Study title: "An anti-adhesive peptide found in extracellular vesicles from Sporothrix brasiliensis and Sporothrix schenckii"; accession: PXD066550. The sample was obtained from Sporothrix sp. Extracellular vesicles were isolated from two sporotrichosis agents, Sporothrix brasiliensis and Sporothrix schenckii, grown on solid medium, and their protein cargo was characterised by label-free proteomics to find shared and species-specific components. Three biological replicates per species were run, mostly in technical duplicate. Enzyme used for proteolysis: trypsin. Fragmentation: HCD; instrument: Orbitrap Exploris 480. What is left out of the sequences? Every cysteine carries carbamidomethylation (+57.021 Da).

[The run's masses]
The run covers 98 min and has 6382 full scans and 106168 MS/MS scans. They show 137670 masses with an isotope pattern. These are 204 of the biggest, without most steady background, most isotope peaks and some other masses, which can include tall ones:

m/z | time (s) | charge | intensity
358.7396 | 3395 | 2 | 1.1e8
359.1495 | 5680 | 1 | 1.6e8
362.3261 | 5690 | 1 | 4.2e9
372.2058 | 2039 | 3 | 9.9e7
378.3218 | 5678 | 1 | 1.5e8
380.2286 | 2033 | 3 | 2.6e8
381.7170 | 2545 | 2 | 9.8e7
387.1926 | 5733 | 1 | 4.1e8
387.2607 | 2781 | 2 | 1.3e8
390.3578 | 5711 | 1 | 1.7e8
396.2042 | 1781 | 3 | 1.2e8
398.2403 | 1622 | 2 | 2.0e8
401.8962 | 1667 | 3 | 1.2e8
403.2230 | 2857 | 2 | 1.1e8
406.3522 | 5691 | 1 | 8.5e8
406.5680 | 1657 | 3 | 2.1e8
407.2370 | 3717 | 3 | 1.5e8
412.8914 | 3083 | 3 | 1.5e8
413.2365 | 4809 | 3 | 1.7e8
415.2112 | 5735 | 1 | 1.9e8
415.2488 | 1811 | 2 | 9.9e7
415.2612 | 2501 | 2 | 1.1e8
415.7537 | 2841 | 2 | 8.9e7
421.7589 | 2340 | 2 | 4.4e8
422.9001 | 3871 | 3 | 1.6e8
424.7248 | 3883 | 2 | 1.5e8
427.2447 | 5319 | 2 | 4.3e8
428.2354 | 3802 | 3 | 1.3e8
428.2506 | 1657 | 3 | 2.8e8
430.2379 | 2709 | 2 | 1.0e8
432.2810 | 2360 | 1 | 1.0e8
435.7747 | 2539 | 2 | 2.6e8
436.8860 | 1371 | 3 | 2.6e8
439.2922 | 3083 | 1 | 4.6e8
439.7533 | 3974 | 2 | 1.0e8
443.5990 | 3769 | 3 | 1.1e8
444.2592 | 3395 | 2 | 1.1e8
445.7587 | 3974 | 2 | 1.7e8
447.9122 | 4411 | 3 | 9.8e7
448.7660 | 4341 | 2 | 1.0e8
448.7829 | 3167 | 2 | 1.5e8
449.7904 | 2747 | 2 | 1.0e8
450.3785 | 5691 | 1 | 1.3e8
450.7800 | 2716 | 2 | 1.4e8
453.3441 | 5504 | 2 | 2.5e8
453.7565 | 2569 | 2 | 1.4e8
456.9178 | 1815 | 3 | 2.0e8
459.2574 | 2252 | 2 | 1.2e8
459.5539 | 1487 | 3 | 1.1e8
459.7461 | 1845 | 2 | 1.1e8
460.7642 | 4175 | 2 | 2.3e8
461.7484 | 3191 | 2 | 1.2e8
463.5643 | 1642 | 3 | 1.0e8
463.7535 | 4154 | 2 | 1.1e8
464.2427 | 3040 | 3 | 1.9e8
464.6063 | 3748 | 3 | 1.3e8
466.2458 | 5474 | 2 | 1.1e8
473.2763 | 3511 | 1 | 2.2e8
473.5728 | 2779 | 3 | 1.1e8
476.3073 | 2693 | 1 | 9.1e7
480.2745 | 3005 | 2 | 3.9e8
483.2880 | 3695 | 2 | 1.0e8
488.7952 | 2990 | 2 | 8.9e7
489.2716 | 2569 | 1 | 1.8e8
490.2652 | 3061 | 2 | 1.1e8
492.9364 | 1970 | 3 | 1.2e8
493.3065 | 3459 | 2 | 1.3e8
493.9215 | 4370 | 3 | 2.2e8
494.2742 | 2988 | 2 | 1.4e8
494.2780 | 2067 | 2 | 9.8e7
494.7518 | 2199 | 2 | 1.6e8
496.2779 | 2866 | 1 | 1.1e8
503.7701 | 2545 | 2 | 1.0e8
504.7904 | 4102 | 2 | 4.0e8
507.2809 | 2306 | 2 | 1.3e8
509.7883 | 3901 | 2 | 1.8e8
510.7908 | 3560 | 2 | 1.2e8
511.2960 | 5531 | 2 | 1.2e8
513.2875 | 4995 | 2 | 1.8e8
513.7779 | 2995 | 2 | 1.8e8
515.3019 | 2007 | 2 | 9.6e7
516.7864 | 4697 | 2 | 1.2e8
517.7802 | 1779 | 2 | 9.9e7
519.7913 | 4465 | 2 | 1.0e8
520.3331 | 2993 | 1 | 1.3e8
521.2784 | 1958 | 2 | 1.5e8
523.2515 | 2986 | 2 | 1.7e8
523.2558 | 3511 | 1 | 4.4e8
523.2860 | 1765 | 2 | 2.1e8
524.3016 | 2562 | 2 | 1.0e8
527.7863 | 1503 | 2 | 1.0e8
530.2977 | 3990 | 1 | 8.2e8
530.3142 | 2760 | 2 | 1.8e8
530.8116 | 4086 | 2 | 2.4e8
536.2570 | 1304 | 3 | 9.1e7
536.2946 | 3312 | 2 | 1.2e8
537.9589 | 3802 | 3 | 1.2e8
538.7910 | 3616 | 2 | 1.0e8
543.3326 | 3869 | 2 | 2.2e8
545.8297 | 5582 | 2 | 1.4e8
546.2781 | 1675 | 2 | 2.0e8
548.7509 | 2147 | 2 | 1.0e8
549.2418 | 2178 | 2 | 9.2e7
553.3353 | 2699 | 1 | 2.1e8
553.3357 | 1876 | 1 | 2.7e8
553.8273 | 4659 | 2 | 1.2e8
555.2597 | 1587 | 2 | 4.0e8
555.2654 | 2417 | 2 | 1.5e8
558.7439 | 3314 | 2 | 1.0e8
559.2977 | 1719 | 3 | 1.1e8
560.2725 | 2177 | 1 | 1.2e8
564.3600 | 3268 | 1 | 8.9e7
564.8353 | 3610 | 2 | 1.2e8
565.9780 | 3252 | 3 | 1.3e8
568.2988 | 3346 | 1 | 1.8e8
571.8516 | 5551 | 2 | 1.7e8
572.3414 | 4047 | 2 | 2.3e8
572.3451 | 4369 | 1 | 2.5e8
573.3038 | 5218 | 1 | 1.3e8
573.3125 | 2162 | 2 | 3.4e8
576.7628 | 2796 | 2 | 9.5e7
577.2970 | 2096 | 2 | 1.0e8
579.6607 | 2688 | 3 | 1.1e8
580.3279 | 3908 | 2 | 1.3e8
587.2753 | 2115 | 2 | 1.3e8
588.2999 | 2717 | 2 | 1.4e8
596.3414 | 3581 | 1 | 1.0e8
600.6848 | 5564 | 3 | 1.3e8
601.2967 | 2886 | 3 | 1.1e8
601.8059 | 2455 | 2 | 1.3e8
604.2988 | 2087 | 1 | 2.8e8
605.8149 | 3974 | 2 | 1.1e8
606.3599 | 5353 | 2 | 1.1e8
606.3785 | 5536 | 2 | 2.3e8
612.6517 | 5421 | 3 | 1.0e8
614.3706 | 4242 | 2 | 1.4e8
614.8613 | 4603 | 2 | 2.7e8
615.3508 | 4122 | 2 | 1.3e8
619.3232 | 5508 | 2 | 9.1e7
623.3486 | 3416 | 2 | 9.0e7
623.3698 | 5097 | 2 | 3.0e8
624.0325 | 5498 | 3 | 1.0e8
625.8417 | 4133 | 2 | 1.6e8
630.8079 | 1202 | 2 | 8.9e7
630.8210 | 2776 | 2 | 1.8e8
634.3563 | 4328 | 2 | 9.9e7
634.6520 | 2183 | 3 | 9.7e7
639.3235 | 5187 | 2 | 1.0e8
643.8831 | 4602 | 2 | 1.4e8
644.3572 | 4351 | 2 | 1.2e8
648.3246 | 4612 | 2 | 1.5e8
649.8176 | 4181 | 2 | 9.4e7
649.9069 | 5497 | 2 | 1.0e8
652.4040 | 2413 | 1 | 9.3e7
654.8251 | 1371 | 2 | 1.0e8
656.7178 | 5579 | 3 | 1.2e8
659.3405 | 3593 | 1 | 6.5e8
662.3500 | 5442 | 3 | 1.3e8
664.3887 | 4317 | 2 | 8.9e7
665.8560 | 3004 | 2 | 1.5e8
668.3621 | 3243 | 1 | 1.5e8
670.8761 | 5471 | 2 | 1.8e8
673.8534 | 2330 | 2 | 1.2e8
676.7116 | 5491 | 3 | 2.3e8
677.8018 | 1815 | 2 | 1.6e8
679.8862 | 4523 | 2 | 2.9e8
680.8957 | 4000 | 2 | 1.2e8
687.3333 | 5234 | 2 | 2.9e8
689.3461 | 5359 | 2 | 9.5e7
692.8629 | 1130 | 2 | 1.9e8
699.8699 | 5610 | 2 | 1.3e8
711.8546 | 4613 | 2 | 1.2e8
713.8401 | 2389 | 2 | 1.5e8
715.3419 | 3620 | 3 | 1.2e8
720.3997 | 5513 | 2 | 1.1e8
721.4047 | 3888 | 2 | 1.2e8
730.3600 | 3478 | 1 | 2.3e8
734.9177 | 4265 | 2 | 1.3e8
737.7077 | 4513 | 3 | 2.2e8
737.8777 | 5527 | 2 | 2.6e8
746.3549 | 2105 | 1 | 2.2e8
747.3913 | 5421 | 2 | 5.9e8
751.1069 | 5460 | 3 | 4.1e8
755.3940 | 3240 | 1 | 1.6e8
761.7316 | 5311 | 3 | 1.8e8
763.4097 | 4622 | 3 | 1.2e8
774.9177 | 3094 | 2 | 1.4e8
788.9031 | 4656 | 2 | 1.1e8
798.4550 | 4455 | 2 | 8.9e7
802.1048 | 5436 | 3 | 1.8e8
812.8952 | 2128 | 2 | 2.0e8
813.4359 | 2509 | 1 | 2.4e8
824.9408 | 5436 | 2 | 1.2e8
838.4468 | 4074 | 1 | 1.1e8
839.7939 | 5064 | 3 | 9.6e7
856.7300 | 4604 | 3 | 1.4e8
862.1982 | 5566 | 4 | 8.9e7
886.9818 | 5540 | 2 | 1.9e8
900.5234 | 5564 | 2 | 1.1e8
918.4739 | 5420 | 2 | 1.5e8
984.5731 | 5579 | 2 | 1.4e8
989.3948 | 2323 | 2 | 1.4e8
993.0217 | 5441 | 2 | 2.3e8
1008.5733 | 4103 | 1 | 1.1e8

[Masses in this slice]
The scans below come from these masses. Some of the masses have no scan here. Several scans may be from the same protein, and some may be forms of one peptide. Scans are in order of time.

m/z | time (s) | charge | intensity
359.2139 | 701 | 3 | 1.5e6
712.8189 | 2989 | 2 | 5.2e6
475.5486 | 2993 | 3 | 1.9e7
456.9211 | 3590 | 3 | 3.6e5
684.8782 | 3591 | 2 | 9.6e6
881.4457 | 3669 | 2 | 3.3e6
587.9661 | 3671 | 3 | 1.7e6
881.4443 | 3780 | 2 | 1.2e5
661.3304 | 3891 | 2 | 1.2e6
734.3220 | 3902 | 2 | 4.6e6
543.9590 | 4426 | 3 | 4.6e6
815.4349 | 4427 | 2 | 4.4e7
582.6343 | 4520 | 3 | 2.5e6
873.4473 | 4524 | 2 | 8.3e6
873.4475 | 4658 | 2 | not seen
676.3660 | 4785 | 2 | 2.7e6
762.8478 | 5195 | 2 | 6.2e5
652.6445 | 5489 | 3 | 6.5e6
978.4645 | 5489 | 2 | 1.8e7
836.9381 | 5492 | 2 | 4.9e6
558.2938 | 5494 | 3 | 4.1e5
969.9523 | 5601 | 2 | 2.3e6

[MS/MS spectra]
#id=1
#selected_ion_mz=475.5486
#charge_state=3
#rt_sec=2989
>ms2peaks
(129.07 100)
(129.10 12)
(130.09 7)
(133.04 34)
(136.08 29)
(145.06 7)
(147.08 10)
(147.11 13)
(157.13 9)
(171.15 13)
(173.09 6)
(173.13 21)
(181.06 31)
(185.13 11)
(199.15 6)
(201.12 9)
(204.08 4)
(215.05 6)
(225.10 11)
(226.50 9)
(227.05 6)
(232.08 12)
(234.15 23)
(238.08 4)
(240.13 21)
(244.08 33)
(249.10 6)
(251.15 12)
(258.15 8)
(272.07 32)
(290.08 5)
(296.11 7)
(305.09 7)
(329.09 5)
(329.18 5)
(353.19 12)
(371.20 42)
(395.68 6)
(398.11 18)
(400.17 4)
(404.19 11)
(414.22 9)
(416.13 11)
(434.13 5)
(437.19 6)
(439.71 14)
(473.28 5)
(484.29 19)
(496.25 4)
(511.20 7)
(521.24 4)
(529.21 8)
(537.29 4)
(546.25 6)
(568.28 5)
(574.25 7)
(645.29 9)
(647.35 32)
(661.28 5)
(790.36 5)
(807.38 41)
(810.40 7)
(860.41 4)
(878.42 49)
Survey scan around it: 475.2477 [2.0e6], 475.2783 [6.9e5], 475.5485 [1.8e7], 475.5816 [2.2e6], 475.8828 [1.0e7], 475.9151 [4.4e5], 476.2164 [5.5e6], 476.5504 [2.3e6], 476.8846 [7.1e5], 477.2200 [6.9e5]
First choice: ECGSIACYLHSK (high, 99%)
Source protein: Aspartic proteinase (APR1, A0ABP0BNY7, Sporothrix eucalyptigena)
Peak identities: 129.10 -> y1-H2O, 130.09 -> y1-NH3, 133.04 -> immonium C(cam), 136.08 -> immonium Y, 145.06 -> internal GS, 147.11 -> y1, 157.13 -> internal IA-CO, 173.13 -> internal SI-CO, 185.13 -> internal IA, 201.12 -> internal SI, 204.08 -> internal AC-CO, 225.10 -> internal HS, 232.08 -> internal AC, 234.15 -> y2, 240.13 -> internal GSI-H2O, 251.15 -> internal LH, 258.15 -> internal GSI, 272.07 -> b2-H2O, 290.08 -> b2, 305.09 -> internal CGS, 329.09 -> b3-H2O, 329.18 -> internal GSIA, 353.19 -> y3-H2O, 371.20 -> y3, 395.68 -> y6-NH3(2+), 404.19 -> y6(2+), 414.22 -> internal YLH, 416.13 -> b4-H2O, 434.13 -> b4, 437.19 -> internal CYL, 439.71 -> y7(2+), 484.29 -> y4, 496.25 -> y8(2+), 529.21 -> b5-H2O, 568.28 -> y10(2+), 574.25 -> internal CYLH, 647.35 -> y5, 790.36 -> y6-NH3, 807.38 -> y6, 860.41 -> y7-H2O, 878.42 -> y7

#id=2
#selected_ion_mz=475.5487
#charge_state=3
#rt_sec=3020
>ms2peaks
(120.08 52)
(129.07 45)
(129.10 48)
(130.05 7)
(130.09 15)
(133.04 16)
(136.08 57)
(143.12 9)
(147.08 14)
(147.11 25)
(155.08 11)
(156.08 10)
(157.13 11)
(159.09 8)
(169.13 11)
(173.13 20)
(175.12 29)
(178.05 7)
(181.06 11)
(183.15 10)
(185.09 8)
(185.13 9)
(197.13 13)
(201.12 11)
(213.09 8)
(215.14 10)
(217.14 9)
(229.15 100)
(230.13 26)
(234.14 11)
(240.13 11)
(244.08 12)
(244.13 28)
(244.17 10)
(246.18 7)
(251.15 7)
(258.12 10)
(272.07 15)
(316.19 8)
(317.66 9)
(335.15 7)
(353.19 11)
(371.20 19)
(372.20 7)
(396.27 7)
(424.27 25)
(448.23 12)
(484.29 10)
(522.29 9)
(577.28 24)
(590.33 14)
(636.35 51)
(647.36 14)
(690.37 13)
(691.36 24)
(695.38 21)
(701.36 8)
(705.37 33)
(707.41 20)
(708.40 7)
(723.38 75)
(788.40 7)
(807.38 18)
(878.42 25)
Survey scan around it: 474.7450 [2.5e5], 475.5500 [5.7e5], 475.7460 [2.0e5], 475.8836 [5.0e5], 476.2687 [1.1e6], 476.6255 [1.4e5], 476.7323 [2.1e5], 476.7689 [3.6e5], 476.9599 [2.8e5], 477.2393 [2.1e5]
The same precursor as scan 1. Shared peaks include scan 1's y1, y2, y3, y4, y5, y6 and y7.
First choice: ECGSIACYLHSK (high, 99%)
Source protein: Aspartic proteinase (APR1, A0ABP0BNY7, Sporothrix eucalyptigena)
Peak identities: 129.10 -> y1-H2O, 130.09 -> y1-NH3, 133.04 -> immonium C(cam), 136.08 -> immonium Y, 147.11 -> y1, 234.14 -> y2, 272.07 -> b2-H2O, 353.19 -> y3-H2O, 371.20 -> y3, 484.29 -> y4, 647.36 -> y5, 807.38 -> y6, 878.42 -> y7

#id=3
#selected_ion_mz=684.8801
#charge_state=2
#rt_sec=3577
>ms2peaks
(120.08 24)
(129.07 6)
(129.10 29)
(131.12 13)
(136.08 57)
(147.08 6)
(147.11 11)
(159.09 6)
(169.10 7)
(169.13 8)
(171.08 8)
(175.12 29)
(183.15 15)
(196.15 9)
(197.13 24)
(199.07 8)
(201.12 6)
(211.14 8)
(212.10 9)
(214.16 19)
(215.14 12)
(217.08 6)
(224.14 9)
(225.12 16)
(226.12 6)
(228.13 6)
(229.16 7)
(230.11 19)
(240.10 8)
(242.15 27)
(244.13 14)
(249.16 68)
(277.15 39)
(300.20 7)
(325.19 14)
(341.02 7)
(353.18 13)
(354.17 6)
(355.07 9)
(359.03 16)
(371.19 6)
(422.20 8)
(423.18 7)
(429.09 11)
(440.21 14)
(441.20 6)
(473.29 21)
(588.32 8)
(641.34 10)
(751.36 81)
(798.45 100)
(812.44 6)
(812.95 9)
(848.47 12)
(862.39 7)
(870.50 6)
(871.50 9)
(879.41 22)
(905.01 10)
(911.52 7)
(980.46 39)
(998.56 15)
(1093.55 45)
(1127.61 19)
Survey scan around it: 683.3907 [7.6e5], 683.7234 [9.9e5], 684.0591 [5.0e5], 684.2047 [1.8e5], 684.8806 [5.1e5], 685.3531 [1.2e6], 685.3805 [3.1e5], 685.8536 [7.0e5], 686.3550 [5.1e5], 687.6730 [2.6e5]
First choice: QLESIPIDAQVR (high, 99%)
Source protein: a variant or close relative of Aspartic proteinase (APR1, A0ABP0BNY7, Sporothrix eucalyptigena)
Peak identities: 175.12 -> y1, 214.16 -> a2, 224.14 -> b2-H2O, 225.12 -> b2-NH3, 242.15 -> b2, 353.18 -> b3-H2O, 354.17 -> b3-NH3, 371.19 -> b3, 440.21 -> b4-H2O, 441.20 -> b4-NH3, 473.29 -> y4, 588.32 -> y5, 798.45 -> y7, 911.52 -> y8, 998.56 -> y9, 1127.61 -> y10

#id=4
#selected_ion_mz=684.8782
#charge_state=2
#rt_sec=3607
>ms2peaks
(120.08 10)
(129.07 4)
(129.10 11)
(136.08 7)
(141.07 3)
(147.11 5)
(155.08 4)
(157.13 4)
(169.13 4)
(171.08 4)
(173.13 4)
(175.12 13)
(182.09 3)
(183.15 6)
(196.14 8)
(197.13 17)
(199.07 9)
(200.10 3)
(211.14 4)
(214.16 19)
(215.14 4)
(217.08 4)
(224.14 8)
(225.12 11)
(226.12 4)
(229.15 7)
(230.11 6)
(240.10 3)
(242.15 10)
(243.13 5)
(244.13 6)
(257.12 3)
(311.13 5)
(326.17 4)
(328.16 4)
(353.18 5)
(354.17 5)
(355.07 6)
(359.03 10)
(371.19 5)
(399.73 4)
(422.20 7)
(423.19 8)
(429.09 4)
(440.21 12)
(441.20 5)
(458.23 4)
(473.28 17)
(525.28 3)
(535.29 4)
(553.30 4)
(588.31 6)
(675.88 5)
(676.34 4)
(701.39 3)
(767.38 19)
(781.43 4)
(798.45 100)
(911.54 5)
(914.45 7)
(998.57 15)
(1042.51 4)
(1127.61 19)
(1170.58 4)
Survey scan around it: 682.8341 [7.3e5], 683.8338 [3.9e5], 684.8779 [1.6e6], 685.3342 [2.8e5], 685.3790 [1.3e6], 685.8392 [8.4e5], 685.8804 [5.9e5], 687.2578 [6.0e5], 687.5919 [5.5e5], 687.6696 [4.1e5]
Same precursor as scan 3. The peaks in common include that scan's b3, y1, y4, y5, y7, y8, y9 and y10.
First choice: QLESIPIDAQVR (high, 99%)
Source protein: a variant or close relative of Aspartic proteinase (APR1, A0ABP0BNY7, Sporothrix eucalyptigena)
Peak identities: 175.12 -> y1, 183.15 -> internal IP-CO, 199.07 -> internal ES-H2O, 200.10 -> internal AQ, 211.14 -> internal IP, 214.16 -> a2, 215.14 -> internal LE-CO, 217.08 -> internal ES, 224.14 -> b2-H2O, 225.12 -> b2-NH3, 242.15 -> b2, 243.13 -> internal LE, 326.17 -> internal PID, 353.18 -> b3-H2O, 354.17 -> b3-NH3, 371.19 -> b3, 399.73 -> y7(2+), 440.21 -> b4-H2O, 441.20 -> b4-NH3, 458.23 -> b4, 473.28 -> y4, 553.30 -> b5-H2O, 588.31 -> y5, 675.88 -> p-H2O(2+), 701.39 -> y6, 781.43 -> y7-NH3, 798.45 -> y7, 911.54 -> y8, 998.57 -> y9, 1127.61 -> y10

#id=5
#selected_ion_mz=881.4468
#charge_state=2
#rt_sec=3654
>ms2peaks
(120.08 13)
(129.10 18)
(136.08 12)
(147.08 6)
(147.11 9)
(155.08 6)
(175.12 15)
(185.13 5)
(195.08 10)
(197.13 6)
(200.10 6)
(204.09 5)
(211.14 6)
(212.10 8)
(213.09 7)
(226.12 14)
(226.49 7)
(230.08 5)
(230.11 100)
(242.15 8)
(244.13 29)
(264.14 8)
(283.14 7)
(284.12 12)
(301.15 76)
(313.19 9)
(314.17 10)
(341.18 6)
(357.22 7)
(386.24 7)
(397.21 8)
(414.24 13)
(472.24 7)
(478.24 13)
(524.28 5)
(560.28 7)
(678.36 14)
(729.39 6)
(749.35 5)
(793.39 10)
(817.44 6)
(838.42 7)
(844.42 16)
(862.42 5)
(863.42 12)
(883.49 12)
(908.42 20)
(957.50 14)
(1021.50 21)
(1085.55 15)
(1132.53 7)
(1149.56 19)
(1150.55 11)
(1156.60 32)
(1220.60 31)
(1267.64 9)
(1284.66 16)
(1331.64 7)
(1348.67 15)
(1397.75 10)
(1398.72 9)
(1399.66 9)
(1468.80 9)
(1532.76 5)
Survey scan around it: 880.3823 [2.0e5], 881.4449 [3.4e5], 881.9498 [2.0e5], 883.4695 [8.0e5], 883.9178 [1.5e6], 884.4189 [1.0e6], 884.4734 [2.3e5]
First choice: TQALQAQIDDTVGVM(ox)R (high, 99%)
Source protein: Vesicle membrane receptor protein (V-SNARE) (SNC2, A0ABP0BK46, Sporothrix eucalyptigena)
Peak identities: 175.12 -> y1, 185.13 -> internal AL, 200.10 -> internal QA, 212.10 -> b2-H2O, 213.09 -> b2-NH3, 230.11 -> b2, 242.15 -> internal LQ, 283.14 -> b3-H2O, 284.12 -> b3-NH3, 301.15 -> b3, 313.19 -> internal QAL, 386.24 -> a4, 397.21 -> b4-NH3, 414.24 -> b4, 478.24 -> y4, 524.28 -> b5-H2O, 560.28 -> y5-NH3, 678.36 -> y6, 729.39 -> y7-CH4SO, 793.39 -> y7, 844.42 -> y8-CH4SO, 908.42 -> y8, 957.50 -> y9-CH4SO, 1021.50 -> y9, 1085.55 -> y10-CH4SO, 1132.53 -> y10-NH3, 1149.56 -> y10, 1156.60 -> y11-CH4SO, 1220.60 -> y11, 1267.64 -> b12-NH3, 1284.66 -> b12, 1331.64 -> y12-NH3, 1348.67 -> y12, 1397.75 -> y13-CH4SO, 1532.76 -> y14

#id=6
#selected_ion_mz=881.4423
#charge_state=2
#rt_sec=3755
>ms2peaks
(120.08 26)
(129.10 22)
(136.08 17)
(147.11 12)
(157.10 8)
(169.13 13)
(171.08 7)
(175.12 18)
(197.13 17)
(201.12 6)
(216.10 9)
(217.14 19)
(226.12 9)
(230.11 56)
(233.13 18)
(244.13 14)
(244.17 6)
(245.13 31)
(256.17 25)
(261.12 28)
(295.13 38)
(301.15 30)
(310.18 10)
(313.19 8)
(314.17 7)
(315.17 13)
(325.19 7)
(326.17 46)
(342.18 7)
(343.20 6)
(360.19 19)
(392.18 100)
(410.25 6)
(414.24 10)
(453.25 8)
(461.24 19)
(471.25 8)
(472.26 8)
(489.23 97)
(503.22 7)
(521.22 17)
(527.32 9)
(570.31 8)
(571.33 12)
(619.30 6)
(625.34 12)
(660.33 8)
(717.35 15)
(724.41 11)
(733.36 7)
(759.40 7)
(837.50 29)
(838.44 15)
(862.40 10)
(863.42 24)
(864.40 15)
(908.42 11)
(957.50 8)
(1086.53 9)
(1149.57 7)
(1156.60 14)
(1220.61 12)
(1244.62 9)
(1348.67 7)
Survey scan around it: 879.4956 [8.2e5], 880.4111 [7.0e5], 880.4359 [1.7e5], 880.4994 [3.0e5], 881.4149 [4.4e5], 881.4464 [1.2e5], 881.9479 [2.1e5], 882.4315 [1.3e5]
Same precursor as scan 5, but 2 min later. Shared peaks include scan 5's b2, b3, b4, y1, y8, y10, y11 and y12.
First choice: TQALQAQIDDTVGVM(ox)R (fairly high, 90%)
Source protein: Vesicle membrane receptor protein (V-SNARE) (SNC2, A0ABP0BK46, Sporothrix eucalyptigena)
Peak identities: 175.12 -> y1, 230.11 -> b2, 301.15 -> b3, 414.24 -> b4, 908.42 -> y8, 1149.57 -> y10, 1220.61 -> y11, 1348.67 -> y12

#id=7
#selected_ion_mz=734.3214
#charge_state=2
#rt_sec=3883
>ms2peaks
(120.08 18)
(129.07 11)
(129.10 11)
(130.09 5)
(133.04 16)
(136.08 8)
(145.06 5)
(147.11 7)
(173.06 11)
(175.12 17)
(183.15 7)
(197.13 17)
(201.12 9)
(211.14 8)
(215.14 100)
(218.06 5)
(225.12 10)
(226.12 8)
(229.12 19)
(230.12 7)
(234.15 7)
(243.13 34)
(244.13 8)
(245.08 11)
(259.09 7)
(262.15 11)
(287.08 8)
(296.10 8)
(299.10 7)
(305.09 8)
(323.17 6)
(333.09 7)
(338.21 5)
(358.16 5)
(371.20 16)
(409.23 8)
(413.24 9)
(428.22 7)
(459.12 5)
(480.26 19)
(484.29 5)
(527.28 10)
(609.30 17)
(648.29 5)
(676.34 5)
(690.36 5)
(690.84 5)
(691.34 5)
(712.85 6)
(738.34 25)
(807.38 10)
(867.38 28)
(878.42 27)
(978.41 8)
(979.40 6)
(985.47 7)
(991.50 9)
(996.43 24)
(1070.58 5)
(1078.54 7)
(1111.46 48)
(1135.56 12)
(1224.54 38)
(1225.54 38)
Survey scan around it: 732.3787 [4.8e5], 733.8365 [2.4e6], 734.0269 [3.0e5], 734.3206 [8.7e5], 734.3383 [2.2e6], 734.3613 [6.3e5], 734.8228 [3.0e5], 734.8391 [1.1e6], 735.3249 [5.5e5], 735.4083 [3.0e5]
Compared with scan 2, this peptide measures about 43.00 Da heavier. Shared peaks include scan 2's y1, y2, y3, y4, y6 and y7.
First choice: (carb)-ECGSIACYLHSK (fairly high, 85%)
Source protein: Aspartic proteinase (APR1, A0ABP0BNY7, Sporothrix eucalyptigena)
Peak identities: 129.10 -> y1-H2O, 130.09 -> y1-NH3, 133.04 -> immonium C(cam), 136.08 -> immonium Y, 145.06 -> a1, 147.11 -> y1, 173.06 -> b1, 234.15 -> y2, 305.09 -> a2, 333.09 -> b2, 371.20 -> y3, 459.12 -> b4-H2O, 484.29 -> y4, 807.38 -> y6, 878.42 -> y7, 991.50 -> y8, 1078.54 -> y9, 1135.56 -> y10

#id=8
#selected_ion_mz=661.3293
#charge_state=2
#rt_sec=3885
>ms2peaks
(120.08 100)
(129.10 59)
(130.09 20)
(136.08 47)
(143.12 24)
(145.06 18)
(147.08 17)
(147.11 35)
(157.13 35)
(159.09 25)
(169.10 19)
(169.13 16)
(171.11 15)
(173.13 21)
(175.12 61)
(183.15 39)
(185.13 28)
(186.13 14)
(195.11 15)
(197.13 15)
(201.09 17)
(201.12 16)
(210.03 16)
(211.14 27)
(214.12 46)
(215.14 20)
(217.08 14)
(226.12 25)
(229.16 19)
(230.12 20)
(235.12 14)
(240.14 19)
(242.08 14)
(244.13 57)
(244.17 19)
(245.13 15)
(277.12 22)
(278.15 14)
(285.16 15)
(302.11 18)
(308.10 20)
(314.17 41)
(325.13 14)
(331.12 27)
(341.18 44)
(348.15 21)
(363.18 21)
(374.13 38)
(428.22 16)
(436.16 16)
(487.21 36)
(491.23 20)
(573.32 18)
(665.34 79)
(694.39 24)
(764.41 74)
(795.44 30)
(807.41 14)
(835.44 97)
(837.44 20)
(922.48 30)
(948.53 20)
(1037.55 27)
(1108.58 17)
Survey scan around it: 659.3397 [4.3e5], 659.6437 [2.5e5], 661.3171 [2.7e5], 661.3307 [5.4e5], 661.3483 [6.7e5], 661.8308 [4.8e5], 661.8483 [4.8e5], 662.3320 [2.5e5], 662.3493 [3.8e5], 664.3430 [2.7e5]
First choice: (carb)-TDNLAVSAQGFR (fairly high, 90%)
Source protein: Vesicle membrane receptor protein (V-SNARE) (SNC2, A0ABP0BK46, Sporothrix eucalyptigena)
Peak identities: 120.08 -> immonium F, 145.06 -> b1, 175.12 -> y1, 242.08 -> b2-H2O, 374.13 -> b3, 487.21 -> b4, 665.34 -> y6, 764.41 -> y7, 835.44 -> y8, 948.53 -> y9

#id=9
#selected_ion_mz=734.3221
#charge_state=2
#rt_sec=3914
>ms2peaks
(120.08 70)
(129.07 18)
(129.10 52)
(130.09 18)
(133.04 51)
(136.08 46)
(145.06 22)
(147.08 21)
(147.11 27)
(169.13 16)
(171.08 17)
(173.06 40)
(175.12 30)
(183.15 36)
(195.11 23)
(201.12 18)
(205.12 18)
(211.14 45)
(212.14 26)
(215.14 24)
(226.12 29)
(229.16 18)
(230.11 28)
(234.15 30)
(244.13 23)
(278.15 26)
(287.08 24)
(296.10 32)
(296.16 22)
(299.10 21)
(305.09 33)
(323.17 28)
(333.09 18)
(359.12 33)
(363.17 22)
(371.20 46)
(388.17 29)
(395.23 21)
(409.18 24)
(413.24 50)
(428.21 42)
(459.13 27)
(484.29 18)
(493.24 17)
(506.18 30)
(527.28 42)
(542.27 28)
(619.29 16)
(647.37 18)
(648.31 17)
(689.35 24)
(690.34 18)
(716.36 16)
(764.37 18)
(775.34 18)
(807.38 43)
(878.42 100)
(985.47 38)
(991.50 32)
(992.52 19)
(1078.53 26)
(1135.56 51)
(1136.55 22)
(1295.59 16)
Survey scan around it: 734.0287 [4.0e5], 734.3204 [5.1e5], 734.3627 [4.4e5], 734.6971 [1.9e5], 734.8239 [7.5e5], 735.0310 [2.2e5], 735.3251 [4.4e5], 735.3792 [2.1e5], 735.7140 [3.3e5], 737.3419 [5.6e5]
Same precursor as scan 7. The peaks in common include that scan's y2, y3, y4, y6, y7, y8, y9 and y10.
First choice: (carb)-ECGSIACYLHSK (fairly high, 90%)
Source protein: Aspartic proteinase (APR1, A0ABP0BNY7, Sporothrix eucalyptigena)
Peak identities: 129.10 -> y1-H2O, 130.09 -> y1-NH3, 133.04 -> immonium C(cam), 136.08 -> immonium Y, 145.06 -> a1, 147.11 -> y1, 173.06 -> b1, 234.15 -> y2, 305.09 -> a2, 333.09 -> b2, 371.20 -> y3, 459.13 -> b4-H2O, 484.29 -> y4, 648.31 -> y11(2+), 807.38 -> y6, 878.42 -> y7, 991.50 -> y8, 1078.53 -> y9, 1135.56 -> y10, 1295.59 -> y11

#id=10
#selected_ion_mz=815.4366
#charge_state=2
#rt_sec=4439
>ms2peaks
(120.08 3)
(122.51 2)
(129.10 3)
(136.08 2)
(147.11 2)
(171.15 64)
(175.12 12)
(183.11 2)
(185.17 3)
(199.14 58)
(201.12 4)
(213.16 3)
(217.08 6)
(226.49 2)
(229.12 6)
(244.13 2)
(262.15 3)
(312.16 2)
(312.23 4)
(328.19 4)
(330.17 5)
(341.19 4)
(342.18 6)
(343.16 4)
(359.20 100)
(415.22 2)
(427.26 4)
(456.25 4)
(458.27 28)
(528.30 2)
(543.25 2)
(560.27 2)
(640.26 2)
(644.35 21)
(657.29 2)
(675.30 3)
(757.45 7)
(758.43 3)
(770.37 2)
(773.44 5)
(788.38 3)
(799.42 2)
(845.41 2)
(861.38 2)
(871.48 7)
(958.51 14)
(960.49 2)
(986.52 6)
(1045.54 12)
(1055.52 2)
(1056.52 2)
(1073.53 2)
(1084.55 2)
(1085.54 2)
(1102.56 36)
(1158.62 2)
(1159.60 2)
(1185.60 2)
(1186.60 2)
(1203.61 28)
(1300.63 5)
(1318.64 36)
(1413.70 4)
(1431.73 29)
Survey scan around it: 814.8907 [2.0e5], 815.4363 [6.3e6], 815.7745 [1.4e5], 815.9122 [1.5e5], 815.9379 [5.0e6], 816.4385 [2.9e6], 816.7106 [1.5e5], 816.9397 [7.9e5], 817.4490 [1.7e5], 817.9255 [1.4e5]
First choice: VVLDTGSSNLWVPSR (high, 99%)
Source protein: Aspartic proteinase (APR1, A0ABP0BNY7, Sporothrix eucalyptigena)
Peak identities: 171.15 -> a2, 175.12 -> y1, 185.17 -> internal VL-CO, 199.14 -> b2, 201.12 -> internal LD-CO, 213.16 -> internal VL, 217.08 -> internal DT, 229.12 -> internal LD, 262.15 -> y2, 312.16 -> internal LDT-H2O, 312.23 -> b3, 328.19 -> internal VLD, 330.17 -> internal LDT, 341.19 -> y3-H2O, 342.18 -> y3-NH3, 359.20 -> y3, 427.26 -> b4, 458.27 -> y4, 528.30 -> b5, 644.35 -> y5, 871.48 -> y7, 958.51 -> y8, 986.52 -> b10, 1045.54 -> y9, 1084.55 -> y10-H2O, 1085.54 -> y10-NH3, 1102.56 -> y10, 1185.60 -> y11-H2O, 1186.60 -> y11-NH3, 1203.61 -> y11, 1300.63 -> y12-H2O, 1318.64 -> y12, 1413.70 -> y13-H2O, 1431.73 -> y13

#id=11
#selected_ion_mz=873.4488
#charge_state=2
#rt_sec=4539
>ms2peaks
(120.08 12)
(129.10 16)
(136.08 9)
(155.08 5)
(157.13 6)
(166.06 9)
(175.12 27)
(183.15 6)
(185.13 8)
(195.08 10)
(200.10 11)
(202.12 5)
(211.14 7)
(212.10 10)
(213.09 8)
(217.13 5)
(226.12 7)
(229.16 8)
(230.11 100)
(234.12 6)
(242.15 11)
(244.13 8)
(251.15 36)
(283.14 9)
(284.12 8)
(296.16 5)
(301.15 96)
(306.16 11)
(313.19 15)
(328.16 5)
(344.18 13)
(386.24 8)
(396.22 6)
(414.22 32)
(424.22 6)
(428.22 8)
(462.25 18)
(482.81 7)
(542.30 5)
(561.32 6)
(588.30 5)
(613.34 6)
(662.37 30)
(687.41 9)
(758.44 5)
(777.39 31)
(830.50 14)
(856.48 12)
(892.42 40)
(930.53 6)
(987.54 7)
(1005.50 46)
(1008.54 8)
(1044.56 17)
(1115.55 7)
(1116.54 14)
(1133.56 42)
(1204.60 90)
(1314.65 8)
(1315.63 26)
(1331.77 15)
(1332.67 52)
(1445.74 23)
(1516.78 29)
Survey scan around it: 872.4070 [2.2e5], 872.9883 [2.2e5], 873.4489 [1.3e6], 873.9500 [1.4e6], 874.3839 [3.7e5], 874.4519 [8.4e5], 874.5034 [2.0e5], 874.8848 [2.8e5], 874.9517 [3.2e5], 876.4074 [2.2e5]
Against scan 6, the neutral mass is about 15.99 Da lighter. The peaks in common include that scan's b2, b3 and y1. Moved by the same mass: that scan's y8 to 892.42, y10 to 1133.56, y11 to 1204.60, y12 to 1332.67.
First choice: TQALQAQIDDTVGVMR (high, 99%)
Source protein: Vesicle membrane receptor protein (V-SNARE) (SNC2, A0ABP0BK46, Sporothrix eucalyptigena)
Peak identities: 157.13 -> internal AL-CO, 175.12 -> y1, 185.13 -> internal AL, 200.10 -> internal QA, 202.12 -> a2, 212.10 -> b2-H2O, 213.09 -> b2-NH3, 230.11 -> b2, 242.15 -> internal LQ, 283.14 -> b3-H2O, 284.12 -> b3-NH3, 301.15 -> b3, 306.16 -> y2, 313.19 -> internal QAL, 328.16 -> internal QAQ, 396.22 -> b4-H2O, 428.22 -> internal AQID, 462.25 -> y4, 542.30 -> b5, 561.32 -> y5, 613.34 -> b6, 662.37 -> y6, 777.39 -> y7, 892.42 -> y8, 1005.50 -> y9, 1115.55 -> y10-H2O, 1116.54 -> y10-NH3, 1133.56 -> y10, 1204.60 -> y11, 1314.65 -> y12-H2O, 1315.63 -> y12-NH3, 1332.67 -> y12, 1445.74 -> y13, 1516.78 -> y14

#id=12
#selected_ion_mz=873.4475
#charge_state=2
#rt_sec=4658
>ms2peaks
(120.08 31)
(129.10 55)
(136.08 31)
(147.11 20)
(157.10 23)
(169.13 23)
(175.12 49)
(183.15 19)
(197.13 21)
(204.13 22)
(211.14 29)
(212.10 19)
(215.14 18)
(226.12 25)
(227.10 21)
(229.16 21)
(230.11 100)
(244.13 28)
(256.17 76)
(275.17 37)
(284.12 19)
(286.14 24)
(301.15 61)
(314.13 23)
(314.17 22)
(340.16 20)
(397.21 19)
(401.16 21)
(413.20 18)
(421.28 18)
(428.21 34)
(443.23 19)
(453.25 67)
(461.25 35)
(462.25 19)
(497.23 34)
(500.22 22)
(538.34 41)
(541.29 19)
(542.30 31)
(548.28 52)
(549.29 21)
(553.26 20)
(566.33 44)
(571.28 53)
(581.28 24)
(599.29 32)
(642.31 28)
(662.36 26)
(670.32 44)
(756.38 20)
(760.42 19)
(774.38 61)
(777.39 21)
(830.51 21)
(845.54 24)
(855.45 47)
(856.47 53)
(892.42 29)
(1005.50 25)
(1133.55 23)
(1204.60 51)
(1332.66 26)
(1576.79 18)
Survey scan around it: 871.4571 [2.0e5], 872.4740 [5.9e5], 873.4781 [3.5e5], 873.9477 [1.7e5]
The same precursor as scan 11, but 2 min later. The peaks in common include scan 11's y4, y6, y7, y8, y9, y10, y11 and y12.
First choice: TQALQAQIDDTVGVMR (high, 99%)
Source protein: Vesicle membrane receptor protein (V-SNARE) (SNC2, A0ABP0BK46, Sporothrix eucalyptigena)
Peak identities: 175.12 -> y1, 212.10 -> b2-H2O, 230.11 -> b2, 256.17 -> internal VGV, 284.12 -> b3-NH3, 301.15 -> b3, 397.21 -> b4-NH3, 462.25 -> y4, 662.36 -> y6, 777.39 -> y7, 892.42 -> y8, 1005.50 -> y9, 1133.55 -> y10, 1204.60 -> y11, 1332.66 -> y12

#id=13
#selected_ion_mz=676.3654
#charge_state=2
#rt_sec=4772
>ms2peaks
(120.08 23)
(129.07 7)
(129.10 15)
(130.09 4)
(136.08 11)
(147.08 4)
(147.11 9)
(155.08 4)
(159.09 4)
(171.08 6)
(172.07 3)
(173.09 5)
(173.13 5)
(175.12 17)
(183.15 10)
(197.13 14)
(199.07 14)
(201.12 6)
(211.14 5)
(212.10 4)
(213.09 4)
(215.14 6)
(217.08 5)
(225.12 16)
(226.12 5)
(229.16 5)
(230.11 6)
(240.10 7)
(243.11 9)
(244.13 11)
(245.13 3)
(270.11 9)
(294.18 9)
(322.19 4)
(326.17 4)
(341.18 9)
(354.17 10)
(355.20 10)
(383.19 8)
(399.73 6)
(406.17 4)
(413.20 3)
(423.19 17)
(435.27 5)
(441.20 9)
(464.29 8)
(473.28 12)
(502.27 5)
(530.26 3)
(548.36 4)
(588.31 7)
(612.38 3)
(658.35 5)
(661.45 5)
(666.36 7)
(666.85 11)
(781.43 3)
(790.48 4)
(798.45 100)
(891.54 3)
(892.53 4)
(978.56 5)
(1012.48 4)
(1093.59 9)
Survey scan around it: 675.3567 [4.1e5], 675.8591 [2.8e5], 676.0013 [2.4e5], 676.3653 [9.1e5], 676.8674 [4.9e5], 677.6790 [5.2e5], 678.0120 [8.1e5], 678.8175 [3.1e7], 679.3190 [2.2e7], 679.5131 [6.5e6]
Against scan 4, this peptide measures about 17.03 Da lighter. The peaks in common include scan 4's y1, y4, y5, y7 and y7(2+). Shifted by that mass: that scan's b2 to 225.12, b3 to 354.17, b4 to 441.20.
First choice: (pyro)-QLESIPIDAQVR (high, 99%)
Source protein: a variant or close relative of Aspartic proteinase (APR1, A0ABP0BNY7, Sporothrix eucalyptigena)
Peak identities: 175.12 -> y1, 197.13 -> a2, 225.12 -> b2, 326.17 -> a3, 354.17 -> b3, 399.73 -> y7(2+), 413.20 -> a4, 423.19 -> b4-H2O, 441.20 -> b4, 473.28 -> y4, 588.31 -> y5, 798.45 -> y7

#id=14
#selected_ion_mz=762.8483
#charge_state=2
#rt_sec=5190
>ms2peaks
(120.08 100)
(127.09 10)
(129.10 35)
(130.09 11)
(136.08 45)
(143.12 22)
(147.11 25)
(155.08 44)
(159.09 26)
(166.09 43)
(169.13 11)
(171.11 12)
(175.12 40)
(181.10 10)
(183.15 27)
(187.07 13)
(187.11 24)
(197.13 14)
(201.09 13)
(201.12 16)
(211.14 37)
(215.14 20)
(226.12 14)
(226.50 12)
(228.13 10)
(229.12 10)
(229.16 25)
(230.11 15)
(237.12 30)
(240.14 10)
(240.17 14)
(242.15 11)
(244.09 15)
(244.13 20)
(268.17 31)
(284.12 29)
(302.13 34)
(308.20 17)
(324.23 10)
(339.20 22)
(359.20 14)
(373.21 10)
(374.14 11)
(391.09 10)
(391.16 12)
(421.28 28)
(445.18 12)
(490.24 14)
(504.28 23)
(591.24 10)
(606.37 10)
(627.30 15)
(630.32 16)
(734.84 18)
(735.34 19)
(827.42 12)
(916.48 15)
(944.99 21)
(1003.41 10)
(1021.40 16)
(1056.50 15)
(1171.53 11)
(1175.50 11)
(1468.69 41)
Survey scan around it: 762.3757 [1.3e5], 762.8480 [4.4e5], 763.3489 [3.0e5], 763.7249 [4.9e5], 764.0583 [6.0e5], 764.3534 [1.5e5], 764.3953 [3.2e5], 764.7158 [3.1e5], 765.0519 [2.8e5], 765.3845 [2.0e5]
First choice: QDFAEATEEPGLAF (high, 99%)
Source protein: Aspartic proteinase (APR1, A0ABP0BNY7, Sporothrix eucalyptigena)
Peak identities: 120.08 -> immonium F, 166.09 -> y1, 237.12 -> y2, 242.15 -> internal GLA, 244.09 -> b2, 268.17 -> internal PGL, 284.12 -> internal EPG, 302.13 -> internal EAT, 339.20 -> internal PGLA, 374.14 -> b3-NH3, 391.16 -> b3, 445.18 -> b4-NH3, 504.28 -> y5, 591.24 -> b5, 1003.41 -> b9-H2O, 1021.40 -> b9, 1175.50 -> b11

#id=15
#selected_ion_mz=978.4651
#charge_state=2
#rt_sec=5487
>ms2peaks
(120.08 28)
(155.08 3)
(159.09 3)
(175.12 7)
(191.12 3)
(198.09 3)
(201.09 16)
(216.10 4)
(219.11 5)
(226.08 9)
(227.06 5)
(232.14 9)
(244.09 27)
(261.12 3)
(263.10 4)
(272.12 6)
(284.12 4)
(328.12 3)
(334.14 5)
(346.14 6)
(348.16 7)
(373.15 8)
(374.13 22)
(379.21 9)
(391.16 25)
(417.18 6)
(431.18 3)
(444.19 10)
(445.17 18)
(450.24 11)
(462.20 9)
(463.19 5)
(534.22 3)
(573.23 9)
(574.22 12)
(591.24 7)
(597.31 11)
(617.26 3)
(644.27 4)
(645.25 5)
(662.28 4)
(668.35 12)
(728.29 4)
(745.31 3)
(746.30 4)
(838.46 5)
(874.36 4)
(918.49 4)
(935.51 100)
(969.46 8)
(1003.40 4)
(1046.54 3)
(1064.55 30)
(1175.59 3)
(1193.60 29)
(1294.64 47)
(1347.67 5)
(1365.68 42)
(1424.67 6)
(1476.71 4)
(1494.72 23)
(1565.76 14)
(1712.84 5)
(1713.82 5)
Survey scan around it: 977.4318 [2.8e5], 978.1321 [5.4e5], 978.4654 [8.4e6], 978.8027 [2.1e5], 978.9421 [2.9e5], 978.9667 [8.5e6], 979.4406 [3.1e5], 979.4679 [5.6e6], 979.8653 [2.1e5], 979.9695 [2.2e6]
Compared with scan 14, this peptide measures about 431.23 Da heavier. The peaks in common include scan 14's b2, b3 and b5. Shifted by that mass: that scan's y1 to 597.31 (y5 here), y2 to 668.35 (y6 here), y5 to 935.51 (y9 here).
First choice: QDFAEATEEPGLAFAFGR (high, 99%)
Source protein: Aspartic proteinase (APR1, A0ABP0BNY7, Sporothrix eucalyptigena)
Peak identities: 120.08 -> immonium F, 155.08 -> internal PG, 175.12 -> y1, 191.12 -> internal FA-CO, 201.09 -> internal AE, 216.10 -> a2, 219.11 -> internal FA, 226.08 -> b2-H2O, 227.06 -> b2-NH3, 232.14 -> y2, 244.09 -> b2, 263.10 -> internal DF, 272.12 -> internal AEA, 284.12 -> internal EPG, 334.14 -> internal DFA, 348.16 -> internal FAE, 373.15 -> b3-H2O, 374.13 -> b3-NH3, 379.21 -> y3, 391.16 -> b3, 431.18 -> internal EATE, 444.19 -> b4-H2O, 445.17 -> b4-NH3, 450.24 -> y4, 462.20 -> b4, 463.19 -> internal DFAE, 573.23 -> b5-H2O, 574.22 -> b5-NH3, 591.24 -> b5, 597.31 -> y5, 644.27 -> b6-H2O, 645.25 -> b6-NH3, 662.28 -> b6, 668.35 -> y6, 745.31 -> b7-H2O, 746.30 -> b7-NH3, 838.46 -> y8, 874.36 -> b8-H2O, 918.49 -> y9-NH3, 935.51 -> y9, 969.46 -> p-H2O(2+), 1003.40 -> b9-H2O, 1046.54 -> y10-H2O, 1064.55 -> y10, 1175.59 -> y11-H2O, 1193.60 -> y11, 1294.64 -> y12, 1347.67 -> y13-H2O, 1365.68 -> y13, 1476.71 -> y14-H2O, 1494.72 -> y14, 1565.76 -> y15, 1712.84 -> y16

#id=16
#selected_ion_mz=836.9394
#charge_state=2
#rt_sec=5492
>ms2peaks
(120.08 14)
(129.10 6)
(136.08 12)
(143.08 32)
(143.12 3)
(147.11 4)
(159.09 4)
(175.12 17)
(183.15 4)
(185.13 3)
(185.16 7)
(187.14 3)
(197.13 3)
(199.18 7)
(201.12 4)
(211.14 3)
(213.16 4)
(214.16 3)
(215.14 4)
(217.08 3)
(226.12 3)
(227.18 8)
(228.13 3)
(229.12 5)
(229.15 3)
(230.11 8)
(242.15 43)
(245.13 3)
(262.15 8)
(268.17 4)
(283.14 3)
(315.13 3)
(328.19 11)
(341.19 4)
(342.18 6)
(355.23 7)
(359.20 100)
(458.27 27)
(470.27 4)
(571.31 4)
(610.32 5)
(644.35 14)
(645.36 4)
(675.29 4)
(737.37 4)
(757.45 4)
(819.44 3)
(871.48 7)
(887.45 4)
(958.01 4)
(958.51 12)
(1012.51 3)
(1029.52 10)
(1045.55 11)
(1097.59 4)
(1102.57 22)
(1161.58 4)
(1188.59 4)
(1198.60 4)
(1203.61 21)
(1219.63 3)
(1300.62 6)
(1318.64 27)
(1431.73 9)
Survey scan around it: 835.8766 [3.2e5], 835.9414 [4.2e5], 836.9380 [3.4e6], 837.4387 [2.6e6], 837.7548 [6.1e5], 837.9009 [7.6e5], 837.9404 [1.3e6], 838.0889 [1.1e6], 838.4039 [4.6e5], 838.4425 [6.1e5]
Against scan 10, the neutral mass is about 43.01 Da heavier. The peaks in common include scan 10's y5, y7, y8, y9, y10, y11, y12 and y13. Shifted by that mass: that scan's b2 to 242.15, b3 to 355.23, b4 to 470.27, b5 to 571.31, b10 to 1029.52.
First choice: (carb)-VVLDTGSSNLWVPSR (fairly high, 85%)
Source protein: Aspartic proteinase (APR1, A0ABP0BNY7, Sporothrix eucalyptigena)
Peak identities: 143.08 -> b1, 159.09 -> immonium W, 175.12 -> y1, 185.16 -> internal VL-CO, 197.13 -> internal VP, 201.12 -> internal LD-CO, 213.16 -> internal VL, 214.16 -> a2, 217.08 -> internal DT, 228.13 -> internal NL, 229.12 -> internal LD, 242.15 -> b2, 262.15 -> y2, 328.19 -> internal VLD, 341.19 -> y3-H2O, 342.18 -> y3-NH3, 355.23 -> b3, 359.20 -> y3, 458.27 -> y4, 470.27 -> b4, 571.31 -> b5, 610.32 -> b6-H2O, 644.35 -> y5, 871.48 -> y7, 958.51 -> y8, 1029.52 -> b10, 1045.55 -> y9, 1102.57 -> y10, 1203.61 -> y11, 1300.62 -> y12-H2O, 1318.64 -> y12, 1431.73 -> y13

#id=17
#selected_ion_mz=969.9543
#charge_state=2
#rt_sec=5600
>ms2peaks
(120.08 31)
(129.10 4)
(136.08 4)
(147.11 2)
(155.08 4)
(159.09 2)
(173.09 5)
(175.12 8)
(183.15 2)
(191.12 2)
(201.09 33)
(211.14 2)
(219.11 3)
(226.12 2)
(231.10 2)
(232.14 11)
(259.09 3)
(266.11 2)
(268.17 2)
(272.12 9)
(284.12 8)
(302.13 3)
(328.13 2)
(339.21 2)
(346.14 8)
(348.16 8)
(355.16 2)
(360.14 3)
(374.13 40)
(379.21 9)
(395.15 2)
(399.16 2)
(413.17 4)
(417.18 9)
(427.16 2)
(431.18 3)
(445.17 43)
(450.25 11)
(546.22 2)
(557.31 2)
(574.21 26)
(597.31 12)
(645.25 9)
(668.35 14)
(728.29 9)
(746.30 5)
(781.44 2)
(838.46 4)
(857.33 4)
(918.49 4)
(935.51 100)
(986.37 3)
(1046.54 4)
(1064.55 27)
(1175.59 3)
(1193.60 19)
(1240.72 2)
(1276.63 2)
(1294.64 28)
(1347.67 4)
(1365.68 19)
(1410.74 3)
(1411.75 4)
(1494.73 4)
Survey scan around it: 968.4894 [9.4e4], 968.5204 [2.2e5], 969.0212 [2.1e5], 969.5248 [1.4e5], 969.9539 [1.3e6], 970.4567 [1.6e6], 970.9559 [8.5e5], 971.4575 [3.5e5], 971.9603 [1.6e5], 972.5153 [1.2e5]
Compared with scan 15, the neutral mass is about 17.02 Da lighter. The peaks in common include scan 15's y6, y8, y9, y10, y11, y12, y13 and y14. Moved by the same mass: that scan's b3 to 374.13, b4 to 445.17, b5 to 574.21, b6 to 645.25.
First choice: (pyro)-QDFAEATEEPGLAFAFGR (fairly high, 90%)
Source protein: Aspartic proteinase (APR1, A0ABP0BNY7, Sporothrix eucalyptigena)
Peak identities: 120.08 -> immonium F, 155.08 -> internal PG, 173.09 -> internal AT, 175.12 -> y1, 191.12 -> internal FA-CO, 201.09 -> internal AE, 219.11 -> internal FA, 231.10 -> internal TE, 232.14 -> y2, 259.09 -> internal EE, 266.11 -> internal EPG-H2O, 268.17 -> internal PGL, 272.12 -> internal AEA, 284.12 -> internal EPG, 302.13 -> internal EAT, 339.21 -> internal PGLA, 346.14 -> a3, 348.16 -> internal FAE, 360.14 -> internal TEE, 374.13 -> b3, 379.21 -> y3, 413.17 -> internal EEPG, 417.18 -> a4, 427.16 -> b4-H2O, 431.18 -> internal EATE, 445.17 -> b4, 450.25 -> y4, 546.22 -> a5, 557.31 -> internal PGLAFA, 574.21 -> b5, 597.31 -> y5, 645.25 -> b6, 668.35 -> y6, 728.29 -> b7-H2O, 746.30 -> b7, 781.44 -> y7, 838.46 -> y8, 857.33 -> b8-H2O, 918.49 -> y9-NH3, 935.51 -> y9, 986.37 -> b9-H2O, 1046.54 -> y10-H2O, 1064.55 -> y10, 1175.59 -> y11-H2O, 1193.60 -> y11, 1276.63 -> y12-H2O, 1294.64 -> y12, 1347.67 -> y13-H2O, 1365.68 -> y13, 1494.73 -> y14

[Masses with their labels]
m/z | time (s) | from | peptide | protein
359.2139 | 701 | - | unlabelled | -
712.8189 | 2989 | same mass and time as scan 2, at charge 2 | ECGSIACYLHSK | APR1
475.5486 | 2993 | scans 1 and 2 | ECGSIACYLHSK | APR1
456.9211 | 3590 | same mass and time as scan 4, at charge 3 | QLESIPIDAQVR | a variant or close relative of APR1
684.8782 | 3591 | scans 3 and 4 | QLESIPIDAQVR | a variant or close relative of APR1
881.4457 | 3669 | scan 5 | TQALQAQIDDTVGVM(ox)R | SNC2
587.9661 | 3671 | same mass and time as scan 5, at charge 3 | TQALQAQIDDTVGVM(ox)R | SNC2
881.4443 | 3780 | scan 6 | TQALQAQIDDTVGVM(ox)R | SNC2
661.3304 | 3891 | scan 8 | (carb)-TDNLAVSAQGFR | SNC2
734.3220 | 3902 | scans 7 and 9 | (carb)-ECGSIACYLHSK | APR1
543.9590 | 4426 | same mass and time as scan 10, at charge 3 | VVLDTGSSNLWVPSR | APR1
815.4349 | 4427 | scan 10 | VVLDTGSSNLWVPSR | APR1
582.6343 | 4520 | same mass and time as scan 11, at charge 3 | TQALQAQIDDTVGVMR | SNC2
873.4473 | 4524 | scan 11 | TQALQAQIDDTVGVMR | SNC2
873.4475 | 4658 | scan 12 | TQALQAQIDDTVGVMR | SNC2
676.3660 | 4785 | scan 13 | (pyro)-QLESIPIDAQVR | a variant or close relative of APR1
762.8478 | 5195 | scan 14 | QDFAEATEEPGLAF | APR1
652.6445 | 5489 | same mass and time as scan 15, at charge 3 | QDFAEATEEPGLAFAFGR | APR1
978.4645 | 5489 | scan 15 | QDFAEATEEPGLAFAFGR | APR1
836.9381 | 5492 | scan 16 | (carb)-VVLDTGSSNLWVPSR | APR1
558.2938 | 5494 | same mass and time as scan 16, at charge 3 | (carb)-VVLDTGSSNLWVPSR | APR1
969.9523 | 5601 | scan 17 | (pyro)-QDFAEATEEPGLAFAFGR | APR1

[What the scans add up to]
- Scans 1, 2, 3, 4, 7, 9, 10, 13, 14, 15, 16 and 17: 5 peptides of Aspartic proteinase (APR1, A0ABP0BNY7, Sporothrix eucalyptigena) or of its close relatives.
- Scans 5, 6, 8, 11 and 12: 2 peptides of Vesicle membrane receptor protein (V-SNARE) (SNC2, A0ABP0BK46, Sporothrix eucalyptigena). These scans cover residues 27-42 and 62-73 of its 115 residues.